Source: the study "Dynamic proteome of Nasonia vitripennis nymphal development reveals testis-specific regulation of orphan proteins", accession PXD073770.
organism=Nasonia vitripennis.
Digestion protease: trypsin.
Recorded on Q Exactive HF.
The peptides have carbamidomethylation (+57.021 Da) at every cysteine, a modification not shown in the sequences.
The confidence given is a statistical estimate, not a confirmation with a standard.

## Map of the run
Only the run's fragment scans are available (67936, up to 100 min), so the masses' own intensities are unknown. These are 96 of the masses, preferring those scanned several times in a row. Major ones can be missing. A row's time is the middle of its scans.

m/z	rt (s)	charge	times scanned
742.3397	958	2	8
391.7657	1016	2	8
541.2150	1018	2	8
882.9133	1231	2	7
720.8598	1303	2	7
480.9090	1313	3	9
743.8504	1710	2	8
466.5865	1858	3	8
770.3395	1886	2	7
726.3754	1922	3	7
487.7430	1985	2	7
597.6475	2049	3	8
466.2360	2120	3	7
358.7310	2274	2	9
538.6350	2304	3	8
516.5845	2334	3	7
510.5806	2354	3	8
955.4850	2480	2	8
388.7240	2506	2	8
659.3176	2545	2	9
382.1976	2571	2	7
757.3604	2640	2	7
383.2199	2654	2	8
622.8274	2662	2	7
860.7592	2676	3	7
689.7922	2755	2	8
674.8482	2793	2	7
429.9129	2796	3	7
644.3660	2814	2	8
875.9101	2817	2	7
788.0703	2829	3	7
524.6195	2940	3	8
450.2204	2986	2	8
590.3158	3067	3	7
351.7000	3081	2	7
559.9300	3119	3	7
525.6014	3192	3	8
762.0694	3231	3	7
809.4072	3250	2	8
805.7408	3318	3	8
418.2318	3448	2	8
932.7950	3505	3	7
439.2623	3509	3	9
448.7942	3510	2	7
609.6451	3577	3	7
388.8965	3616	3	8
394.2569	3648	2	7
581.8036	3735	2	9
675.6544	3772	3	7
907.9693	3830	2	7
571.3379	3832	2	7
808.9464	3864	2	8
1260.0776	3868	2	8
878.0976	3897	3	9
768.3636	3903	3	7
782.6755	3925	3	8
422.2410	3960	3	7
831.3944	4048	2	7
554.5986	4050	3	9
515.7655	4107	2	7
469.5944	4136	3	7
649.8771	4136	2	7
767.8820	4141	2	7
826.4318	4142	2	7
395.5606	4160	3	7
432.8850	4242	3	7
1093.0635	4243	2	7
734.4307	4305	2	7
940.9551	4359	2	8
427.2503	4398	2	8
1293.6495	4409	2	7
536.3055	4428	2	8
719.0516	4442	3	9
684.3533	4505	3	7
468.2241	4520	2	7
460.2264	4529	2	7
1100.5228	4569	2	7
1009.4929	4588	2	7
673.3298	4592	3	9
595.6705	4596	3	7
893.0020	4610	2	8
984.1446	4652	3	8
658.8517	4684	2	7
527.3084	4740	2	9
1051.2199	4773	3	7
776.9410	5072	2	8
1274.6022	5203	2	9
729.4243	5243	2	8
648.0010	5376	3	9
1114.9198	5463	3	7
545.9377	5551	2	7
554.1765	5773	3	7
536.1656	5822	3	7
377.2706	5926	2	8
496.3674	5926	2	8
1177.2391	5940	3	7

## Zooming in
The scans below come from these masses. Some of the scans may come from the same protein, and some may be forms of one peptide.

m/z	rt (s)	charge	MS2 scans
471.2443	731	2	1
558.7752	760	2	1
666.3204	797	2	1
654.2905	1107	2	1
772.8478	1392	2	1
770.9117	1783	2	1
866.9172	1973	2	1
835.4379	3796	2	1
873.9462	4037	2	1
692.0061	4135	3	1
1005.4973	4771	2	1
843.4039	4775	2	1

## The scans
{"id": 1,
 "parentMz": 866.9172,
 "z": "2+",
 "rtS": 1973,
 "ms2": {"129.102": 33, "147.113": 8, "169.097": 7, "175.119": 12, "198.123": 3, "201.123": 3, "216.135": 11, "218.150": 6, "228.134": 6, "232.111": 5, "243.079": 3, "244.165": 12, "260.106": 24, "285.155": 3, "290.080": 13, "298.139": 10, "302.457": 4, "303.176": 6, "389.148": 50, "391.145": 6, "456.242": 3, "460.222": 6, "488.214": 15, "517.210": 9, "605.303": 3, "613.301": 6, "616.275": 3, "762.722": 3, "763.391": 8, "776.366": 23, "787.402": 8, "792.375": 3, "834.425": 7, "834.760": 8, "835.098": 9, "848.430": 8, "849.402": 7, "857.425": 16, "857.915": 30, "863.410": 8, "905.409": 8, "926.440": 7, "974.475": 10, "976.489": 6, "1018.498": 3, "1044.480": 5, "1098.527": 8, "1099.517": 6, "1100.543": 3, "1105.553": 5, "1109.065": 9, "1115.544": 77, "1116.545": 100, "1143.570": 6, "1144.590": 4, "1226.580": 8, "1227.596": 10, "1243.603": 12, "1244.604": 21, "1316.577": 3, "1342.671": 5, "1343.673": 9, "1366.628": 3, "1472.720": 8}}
Peptide matches:
- VCEVQPLEGNGSGTQR picked at isotope +2 99%
Matched peaks: y1 = 175.119, a2 = 232.111, b2 = 260.106, y2 = 303.176, b3 = 389.148, a4 = 460.222, b4 = 488.214, int(CEVQ) = 517.210, y6 = 605.303, y12-H2O 2+ = 613.301, b5 = 616.275, y8 = 776.366, y9 = 905.409, y10 = 1018.498, y11-NH3 = 1098.527, y11 = 1115.544, y11 isotope = 1116.545, y12-NH3 = 1226.580, y12 = 1243.603, y12 isotope = 1244.604, y13 = 1342.671, y13 isotope = 1343.673

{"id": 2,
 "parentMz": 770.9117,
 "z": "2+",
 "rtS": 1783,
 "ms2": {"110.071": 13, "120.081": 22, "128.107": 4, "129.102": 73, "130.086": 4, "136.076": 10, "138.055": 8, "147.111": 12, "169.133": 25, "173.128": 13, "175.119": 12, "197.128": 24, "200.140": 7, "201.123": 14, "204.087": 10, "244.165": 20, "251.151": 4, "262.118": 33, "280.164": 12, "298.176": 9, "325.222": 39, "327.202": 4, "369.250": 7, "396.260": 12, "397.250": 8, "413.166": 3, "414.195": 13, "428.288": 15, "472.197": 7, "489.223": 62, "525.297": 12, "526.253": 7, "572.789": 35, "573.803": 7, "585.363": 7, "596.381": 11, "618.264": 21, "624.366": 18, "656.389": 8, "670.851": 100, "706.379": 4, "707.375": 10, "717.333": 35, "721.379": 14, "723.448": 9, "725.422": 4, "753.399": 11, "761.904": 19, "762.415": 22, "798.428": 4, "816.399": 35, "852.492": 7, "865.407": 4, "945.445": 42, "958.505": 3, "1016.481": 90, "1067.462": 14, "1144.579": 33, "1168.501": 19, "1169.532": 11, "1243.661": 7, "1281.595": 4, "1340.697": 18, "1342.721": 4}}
Peptide matches:
- VTPVKAEVVEPGCR 99%
Matched peaks: int(PV-CO) = 169.133, a2 = 173.128, y1 = 175.119, int(PV) = 197.128, int(KA) = 200.140, b2 = 201.123, b3-H2O = 280.164, b3 = 298.176, int(PVK) = 325.222, a4 = 369.250, int(PVKA) = 396.260, b4 = 397.250, y4-NH3 = 472.197, y4 = 489.223, y10 2+ = 572.789, b6 = 596.381, y5 = 618.264, int(PVKAEV) = 624.366, y12 2+ = 670.851, y6 = 717.333, y13 2+ = 721.379, b7 = 725.422, p-H2O 2+ = 761.904, y7 = 816.399, y8 = 945.445, y9 = 1016.481, y10 = 1144.579, y11 = 1243.661, y12 = 1340.697

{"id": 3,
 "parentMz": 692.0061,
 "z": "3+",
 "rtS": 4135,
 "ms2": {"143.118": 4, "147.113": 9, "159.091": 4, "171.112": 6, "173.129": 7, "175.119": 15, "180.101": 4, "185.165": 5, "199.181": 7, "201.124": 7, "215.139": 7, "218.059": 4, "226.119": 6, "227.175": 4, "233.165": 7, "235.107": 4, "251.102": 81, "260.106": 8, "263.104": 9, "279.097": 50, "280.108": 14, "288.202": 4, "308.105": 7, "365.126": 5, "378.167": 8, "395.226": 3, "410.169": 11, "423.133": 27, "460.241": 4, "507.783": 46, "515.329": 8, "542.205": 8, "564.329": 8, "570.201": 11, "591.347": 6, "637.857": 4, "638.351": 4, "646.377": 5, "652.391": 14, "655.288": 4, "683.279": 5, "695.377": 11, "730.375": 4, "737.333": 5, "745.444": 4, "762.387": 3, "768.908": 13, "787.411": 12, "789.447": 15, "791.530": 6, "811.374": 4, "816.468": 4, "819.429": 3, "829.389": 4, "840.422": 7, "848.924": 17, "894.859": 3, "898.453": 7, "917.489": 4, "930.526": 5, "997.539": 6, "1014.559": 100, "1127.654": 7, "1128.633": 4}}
Peptide matches:
- DYVCFDFIPQHHNIIR 99%
Matched peaks: y1 = 175.119, int(II-CO) = 199.181, int(PQ) = 226.119, int(II) = 227.175, int(FD-CO) = 235.107, a2 = 251.102, int(VC) = 260.106, int(FD) = 263.104, b2 = 279.097, y2 = 288.202, int(CF) = 308.105, b3 = 378.167, y6 2+ = 395.226, int(FDF) = 410.169, int(CFD) = 423.133, y8 2+ = 507.783, y4 = 515.329, y9 2+ = 564.329, int(CFDF) = 570.201, y10 2+ = 637.857, y5 = 652.391, y11 2+ = 695.377, y12 2+ = 768.908, y6 = 789.447, y13-NH3 2+ = 840.422, y13 2+ = 848.924, y14 2+ = 898.453, y8-NH3 = 997.539, y8 = 1014.559, y9 = 1127.654

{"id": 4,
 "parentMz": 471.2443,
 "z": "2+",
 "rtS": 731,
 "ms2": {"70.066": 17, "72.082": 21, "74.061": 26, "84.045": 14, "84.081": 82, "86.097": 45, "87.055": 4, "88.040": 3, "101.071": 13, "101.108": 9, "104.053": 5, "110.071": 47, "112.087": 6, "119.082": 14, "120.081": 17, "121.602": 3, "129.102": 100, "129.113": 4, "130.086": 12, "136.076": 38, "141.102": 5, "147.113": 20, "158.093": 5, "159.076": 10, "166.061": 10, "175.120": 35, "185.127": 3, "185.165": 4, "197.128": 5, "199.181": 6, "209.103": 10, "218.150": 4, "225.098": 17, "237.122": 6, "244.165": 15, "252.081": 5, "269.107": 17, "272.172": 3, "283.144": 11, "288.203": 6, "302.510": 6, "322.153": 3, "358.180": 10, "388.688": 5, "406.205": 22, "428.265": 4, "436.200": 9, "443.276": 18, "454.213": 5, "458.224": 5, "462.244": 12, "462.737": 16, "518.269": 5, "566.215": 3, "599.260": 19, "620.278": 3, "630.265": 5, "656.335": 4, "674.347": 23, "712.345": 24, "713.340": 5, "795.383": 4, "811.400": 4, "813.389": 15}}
Peptide matches:
- KTIYTCR 90%
Matched peaks: immonium T = 74.061, immonium K-NH3 = 84.081, immonium L/I = 86.097, a1 = 101.108, immonium R-NH3 = 112.087, immonium R = 129.113, immonium Y = 136.076, y1-NH3 = 158.093, y1 = 175.120, y3 = 436.200, p-H2O 2+ = 462.244, p-NH3 2+ = 462.737, y4 = 599.260, y5 = 712.345, y6-H2O = 795.383, y6 = 813.389

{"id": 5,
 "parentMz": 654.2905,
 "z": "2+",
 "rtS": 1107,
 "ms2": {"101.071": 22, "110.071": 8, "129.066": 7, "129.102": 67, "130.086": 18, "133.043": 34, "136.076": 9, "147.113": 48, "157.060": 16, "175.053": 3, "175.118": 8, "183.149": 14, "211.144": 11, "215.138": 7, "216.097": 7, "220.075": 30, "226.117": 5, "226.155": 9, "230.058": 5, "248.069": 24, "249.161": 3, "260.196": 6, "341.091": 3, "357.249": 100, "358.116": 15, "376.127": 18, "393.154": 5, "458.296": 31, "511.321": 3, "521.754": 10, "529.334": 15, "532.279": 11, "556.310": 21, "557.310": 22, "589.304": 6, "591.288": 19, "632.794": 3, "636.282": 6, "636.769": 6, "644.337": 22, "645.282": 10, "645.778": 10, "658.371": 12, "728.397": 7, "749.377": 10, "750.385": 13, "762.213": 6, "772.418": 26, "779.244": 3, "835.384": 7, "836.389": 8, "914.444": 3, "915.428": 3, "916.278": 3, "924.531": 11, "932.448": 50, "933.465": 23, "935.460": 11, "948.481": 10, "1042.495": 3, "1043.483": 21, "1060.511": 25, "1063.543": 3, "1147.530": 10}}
Peptide matches:
- CSQCNEATPIK 99%
Matched peaks: immonium Q = 101.071, y1-H2O = 129.102, y1-NH3 = 130.086, a1 = 133.043, y1 = 147.113, int(PI-CO) = 183.149, int(PI) = 211.144, int(SQ) = 216.097, a2 = 220.075, b2-H2O = 230.058, b2 = 248.069, y2 = 260.196, y3 = 357.249, b3-H2O = 358.116, b3 = 376.127, y4 = 458.296, y5-H2O = 511.321, y9-H2O 2+ = 521.754, y5 = 529.334, p-H2O 2+ = 645.282, p-NH3 2+ = 645.778, y6 = 658.371, b6-NH3 = 762.213, y7 = 772.418, b6 = 779.244, y8-H2O = 914.444, y8-NH3 = 915.428, y8 = 932.448, y9-H2O = 1042.495, y9-NH3 = 1043.483, y9 = 1060.511, y10 = 1147.530

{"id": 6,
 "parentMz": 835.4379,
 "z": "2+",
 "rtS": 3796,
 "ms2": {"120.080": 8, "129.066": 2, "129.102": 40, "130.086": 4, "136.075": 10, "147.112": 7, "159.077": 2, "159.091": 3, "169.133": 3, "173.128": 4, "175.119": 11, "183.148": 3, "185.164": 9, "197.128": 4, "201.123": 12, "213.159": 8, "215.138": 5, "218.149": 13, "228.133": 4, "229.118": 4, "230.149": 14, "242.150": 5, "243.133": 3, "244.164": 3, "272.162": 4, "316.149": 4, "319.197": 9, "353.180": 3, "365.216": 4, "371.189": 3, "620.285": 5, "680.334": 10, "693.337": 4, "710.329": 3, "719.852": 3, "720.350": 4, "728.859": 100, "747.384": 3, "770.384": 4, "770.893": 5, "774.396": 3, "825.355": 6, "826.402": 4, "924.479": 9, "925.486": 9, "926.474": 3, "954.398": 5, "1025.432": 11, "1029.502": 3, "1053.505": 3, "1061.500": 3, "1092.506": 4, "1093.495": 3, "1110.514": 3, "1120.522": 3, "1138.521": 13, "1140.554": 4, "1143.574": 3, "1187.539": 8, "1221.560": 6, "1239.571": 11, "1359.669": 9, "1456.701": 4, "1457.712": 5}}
Peptide matches: no peptide assigned

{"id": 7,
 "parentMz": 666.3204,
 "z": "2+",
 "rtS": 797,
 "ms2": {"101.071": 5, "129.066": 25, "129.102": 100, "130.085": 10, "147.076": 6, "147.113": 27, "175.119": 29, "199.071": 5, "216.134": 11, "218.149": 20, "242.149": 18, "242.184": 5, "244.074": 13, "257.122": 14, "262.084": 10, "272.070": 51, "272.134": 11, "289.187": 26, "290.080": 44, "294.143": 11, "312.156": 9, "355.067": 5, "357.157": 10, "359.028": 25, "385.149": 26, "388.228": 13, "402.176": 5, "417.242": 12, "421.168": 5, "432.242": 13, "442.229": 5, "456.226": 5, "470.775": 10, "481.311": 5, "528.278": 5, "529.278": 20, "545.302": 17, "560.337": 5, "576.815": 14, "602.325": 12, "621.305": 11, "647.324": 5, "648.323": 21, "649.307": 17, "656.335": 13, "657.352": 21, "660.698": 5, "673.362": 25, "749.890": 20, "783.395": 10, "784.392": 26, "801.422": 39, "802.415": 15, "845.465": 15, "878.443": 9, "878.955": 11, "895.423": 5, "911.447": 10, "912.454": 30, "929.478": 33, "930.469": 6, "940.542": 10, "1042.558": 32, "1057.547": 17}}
Peptide matches: no peptide assigned

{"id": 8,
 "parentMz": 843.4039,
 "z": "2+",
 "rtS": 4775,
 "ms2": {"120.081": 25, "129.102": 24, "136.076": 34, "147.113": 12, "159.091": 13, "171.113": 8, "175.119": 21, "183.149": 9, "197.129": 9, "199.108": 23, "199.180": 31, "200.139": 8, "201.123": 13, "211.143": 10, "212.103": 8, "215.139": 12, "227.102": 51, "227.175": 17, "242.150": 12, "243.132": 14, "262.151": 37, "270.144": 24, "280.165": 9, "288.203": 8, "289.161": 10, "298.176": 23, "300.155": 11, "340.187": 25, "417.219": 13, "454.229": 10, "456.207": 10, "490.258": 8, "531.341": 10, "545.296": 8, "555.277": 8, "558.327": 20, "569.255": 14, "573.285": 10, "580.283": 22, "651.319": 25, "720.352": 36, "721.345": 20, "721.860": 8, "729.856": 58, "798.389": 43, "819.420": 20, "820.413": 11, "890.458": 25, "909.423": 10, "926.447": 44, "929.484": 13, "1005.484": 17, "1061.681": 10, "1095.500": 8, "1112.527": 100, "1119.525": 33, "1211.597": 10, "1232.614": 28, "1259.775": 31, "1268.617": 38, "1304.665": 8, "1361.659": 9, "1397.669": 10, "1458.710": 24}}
Peptide matches:
- SSLEGVWQFAYQNR picked at isotope +1 98%
Matched peaks: immonium F = 120.081, immonium Y = 136.076, immonium W = 159.091, y1 = 175.119, b3-H2O = 270.144, y2 = 289.161, int(LEG) = 300.155, y3 = 417.219, b5-H2O = 456.207, a6 = 545.296, b6-H2O = 555.277, b6 = 573.285, y4 = 580.283, y5 = 651.319, y6 = 798.389, y7-NH3 = 909.423, y7 = 926.447, y8-NH3 = 1095.500, y8 = 1112.527, y9 = 1211.597, y11 = 1397.669

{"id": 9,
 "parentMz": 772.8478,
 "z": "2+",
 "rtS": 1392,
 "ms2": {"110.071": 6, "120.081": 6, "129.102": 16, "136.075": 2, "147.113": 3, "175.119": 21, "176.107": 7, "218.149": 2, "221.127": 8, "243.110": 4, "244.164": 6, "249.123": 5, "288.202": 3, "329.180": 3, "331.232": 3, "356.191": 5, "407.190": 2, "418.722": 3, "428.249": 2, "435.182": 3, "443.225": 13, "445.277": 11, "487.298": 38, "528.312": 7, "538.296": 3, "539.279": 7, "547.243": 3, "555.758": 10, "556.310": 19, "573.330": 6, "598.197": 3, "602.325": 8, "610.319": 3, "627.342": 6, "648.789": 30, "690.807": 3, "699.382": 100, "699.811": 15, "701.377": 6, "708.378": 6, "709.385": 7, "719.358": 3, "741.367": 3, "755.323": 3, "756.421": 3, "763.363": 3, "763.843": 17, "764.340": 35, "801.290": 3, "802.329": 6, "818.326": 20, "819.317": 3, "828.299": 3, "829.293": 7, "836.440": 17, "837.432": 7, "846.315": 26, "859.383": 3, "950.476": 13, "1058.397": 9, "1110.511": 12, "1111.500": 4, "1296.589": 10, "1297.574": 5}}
Peptide matches:
- FTGECNHPDAQIR 99%
Matched peaks: immonium H = 110.071, immonium F = 120.081, y1 = 175.119, a2 = 221.127, b2 = 249.123, y2 = 288.202, a4 = 407.190, y7 2+ = 418.722, b4 = 435.182, y4 = 487.298, y9-NH3 2+ = 547.243, y9 2+ = 555.758, y5 = 602.325, y11 2+ = 648.789, y12-NH3 2+ = 690.807, y6 = 699.382, p-H2O 2+ = 763.843, p-NH3 2+ = 764.340, a7 = 818.326, b7-H2O = 828.299, b7-NH3 = 829.293, y7 = 836.440, b7 = 846.315, y8 = 950.476, b9 = 1058.397, y9 = 1110.511, y11 = 1296.589

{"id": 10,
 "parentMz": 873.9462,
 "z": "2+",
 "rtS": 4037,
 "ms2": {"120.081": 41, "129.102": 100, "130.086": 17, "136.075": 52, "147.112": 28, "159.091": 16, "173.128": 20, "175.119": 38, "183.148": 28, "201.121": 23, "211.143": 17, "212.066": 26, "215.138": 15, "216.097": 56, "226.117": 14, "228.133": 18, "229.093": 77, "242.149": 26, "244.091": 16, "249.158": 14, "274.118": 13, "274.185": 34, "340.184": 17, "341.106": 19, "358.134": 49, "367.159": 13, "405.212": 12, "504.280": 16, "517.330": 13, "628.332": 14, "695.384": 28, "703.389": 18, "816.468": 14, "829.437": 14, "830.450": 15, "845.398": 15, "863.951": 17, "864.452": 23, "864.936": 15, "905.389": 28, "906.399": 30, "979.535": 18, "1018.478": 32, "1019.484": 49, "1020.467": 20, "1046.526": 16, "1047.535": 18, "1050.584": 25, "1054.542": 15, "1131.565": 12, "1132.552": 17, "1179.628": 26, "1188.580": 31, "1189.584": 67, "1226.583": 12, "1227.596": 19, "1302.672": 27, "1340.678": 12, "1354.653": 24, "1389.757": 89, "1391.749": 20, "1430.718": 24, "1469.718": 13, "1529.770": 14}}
Peptide matches:
- NNEPIEAYIADLKEK 99%
Matched peaks: y1-H2O = 129.102, y1-NH3 = 130.086, immonium Y = 136.075, y1 = 147.112, b2-NH3 = 212.066, b2 = 229.093, int(EPI) = 340.184, b3-NH3 = 341.106, b3 = 358.134, y4 = 517.330, y12 2+ = 695.384, y6 = 703.389, y7 = 816.468, p-H2O 2+ = 864.936, y8 = 979.535, y9 = 1050.584, y10 = 1179.628, y12 = 1389.757
Looks chimeric with: SQVGALGILSNGEEDVR/2 at m/z 872.44, with y1 = 175.119, b2 = 216.097, y2 = 274.185, y8 = 905.389, y9 = 1018.478, y10 = 1131.565, y11 = 1188.580

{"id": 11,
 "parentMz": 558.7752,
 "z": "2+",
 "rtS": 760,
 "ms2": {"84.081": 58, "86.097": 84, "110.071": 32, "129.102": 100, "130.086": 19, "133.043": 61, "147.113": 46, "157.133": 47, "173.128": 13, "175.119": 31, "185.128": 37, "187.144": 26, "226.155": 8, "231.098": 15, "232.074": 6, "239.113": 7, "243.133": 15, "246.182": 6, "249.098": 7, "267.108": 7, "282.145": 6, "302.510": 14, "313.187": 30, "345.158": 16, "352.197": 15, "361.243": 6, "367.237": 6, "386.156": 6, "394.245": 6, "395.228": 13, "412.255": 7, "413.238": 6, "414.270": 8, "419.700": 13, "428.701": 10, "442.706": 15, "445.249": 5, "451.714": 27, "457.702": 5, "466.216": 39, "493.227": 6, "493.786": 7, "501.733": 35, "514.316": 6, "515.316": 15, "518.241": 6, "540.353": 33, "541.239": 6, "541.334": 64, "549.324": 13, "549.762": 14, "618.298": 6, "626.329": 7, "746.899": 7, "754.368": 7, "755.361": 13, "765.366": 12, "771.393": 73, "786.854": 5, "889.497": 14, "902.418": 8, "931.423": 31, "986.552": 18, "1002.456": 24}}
Peptide matches:
- IACPRPNCK picked at isotope +1 99%
Matched peaks: immonium K-NH3 = 84.081, immonium L/I = 86.097, y1-H2O = 129.102, y1-NH3 = 130.086, immonium C(cam) = 133.043, y1 = 147.113, a2 = 157.133, b2 = 185.128, b3 = 345.158, y7-NH3 2+ = 457.702, y7 2+ = 466.216, y8 2+ = 501.733, y4 = 518.241, p-NH3 2+ = 549.762, y6-NH3 = 754.368, y6 = 771.393, y7 = 931.423, y8 = 1002.456

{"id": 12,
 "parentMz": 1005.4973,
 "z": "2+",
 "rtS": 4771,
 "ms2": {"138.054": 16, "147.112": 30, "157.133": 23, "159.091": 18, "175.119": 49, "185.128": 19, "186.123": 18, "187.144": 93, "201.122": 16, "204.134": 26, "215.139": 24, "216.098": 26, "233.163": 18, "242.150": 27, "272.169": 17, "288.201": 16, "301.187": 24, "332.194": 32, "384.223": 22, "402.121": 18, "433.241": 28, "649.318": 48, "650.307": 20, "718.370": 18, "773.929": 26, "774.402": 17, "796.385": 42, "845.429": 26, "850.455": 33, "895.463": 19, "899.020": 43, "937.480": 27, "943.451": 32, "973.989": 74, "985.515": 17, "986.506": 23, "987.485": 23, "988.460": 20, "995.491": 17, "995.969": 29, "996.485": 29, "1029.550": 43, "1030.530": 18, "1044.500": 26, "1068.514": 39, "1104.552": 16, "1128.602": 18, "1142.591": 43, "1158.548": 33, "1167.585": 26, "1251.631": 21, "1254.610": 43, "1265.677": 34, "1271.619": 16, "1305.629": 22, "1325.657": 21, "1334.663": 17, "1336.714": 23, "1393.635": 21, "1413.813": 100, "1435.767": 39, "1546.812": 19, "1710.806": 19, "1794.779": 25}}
Peptide matches:
- GLSQANNASVMSPSSWFVK 90%
Matched peaks: y1 = 147.112, immonium W = 159.091, y7 = 850.455, y8 = 937.480, p-H2O 2+ = 996.485, y9 = 1068.514, y10 = 1167.585, y11 = 1254.610, y12 = 1325.657

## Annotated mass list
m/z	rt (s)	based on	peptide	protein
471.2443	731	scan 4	KTIYTCR	Uncharacterized protein (A0A7M7G1H8)
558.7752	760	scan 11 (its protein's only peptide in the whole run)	IACPRPNCK picked at isotope +1	Phosphatidylinositol-4,5-bisphosphate 4-phosphatase (A0A7M7LQX8) (rests on one peptide)
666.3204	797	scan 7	unknown	-
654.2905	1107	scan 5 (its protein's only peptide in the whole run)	CSQCNEATPIK	Phosphatidylinositol-4,5-bisphosphate 4-phosphatase (A0A7M7LQX8) (rests on one peptide)
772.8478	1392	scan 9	FTGECNHPDAQIR	Uncharacterized protein (A0A7M7G1H8)
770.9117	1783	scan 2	VTPVKAEVVEPGCR	Uncharacterized protein (A0A7M7G1H8)
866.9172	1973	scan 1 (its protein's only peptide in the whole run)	VCEVQPLEGNGSGTQR picked at isotope +2	Uncharacterized protein (A0A7M7T7M5) (rests on one peptide)
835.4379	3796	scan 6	unknown	-
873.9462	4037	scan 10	NNEPIEAYIADLKEK	CCHC-type domain-containing protein (A0A7M7G1J8)
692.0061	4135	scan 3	DYVCFDFIPQHHNIIR	Uncharacterized protein (A0A7M7G1H8)
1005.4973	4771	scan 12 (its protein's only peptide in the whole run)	GLSQANNASVMSPSSWFVK	Uncharacterized protein (A0A7M7T7M5) (rests on one peptide)
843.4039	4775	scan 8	SSLEGVWQFAYQNR picked at isotope +1	Uncharacterized protein (A0A7M7G1H8)

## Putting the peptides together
- Scans 1 and 12: 2 peptides of Uncharacterized protein (A0A7M7T7M5). These scans cover residues 207-222 and 365-383 of its 545 residues.
- Scans 2, 3, 4, 8 and 9: 5 peptides of Uncharacterized protein (A0A7M7G1H8). These scans cover residues 143-156, 159-171, 271-284, 323-329 and 349-364 of its 616 residues.
- Scans 5 and 11: 2 peptides of Phosphatidylinositol-4,5-bisphosphate 4-phosphatase (100120829, A0A7M7LQX8). These scans cover residues 81-91 and 117-125 of its 251 residues.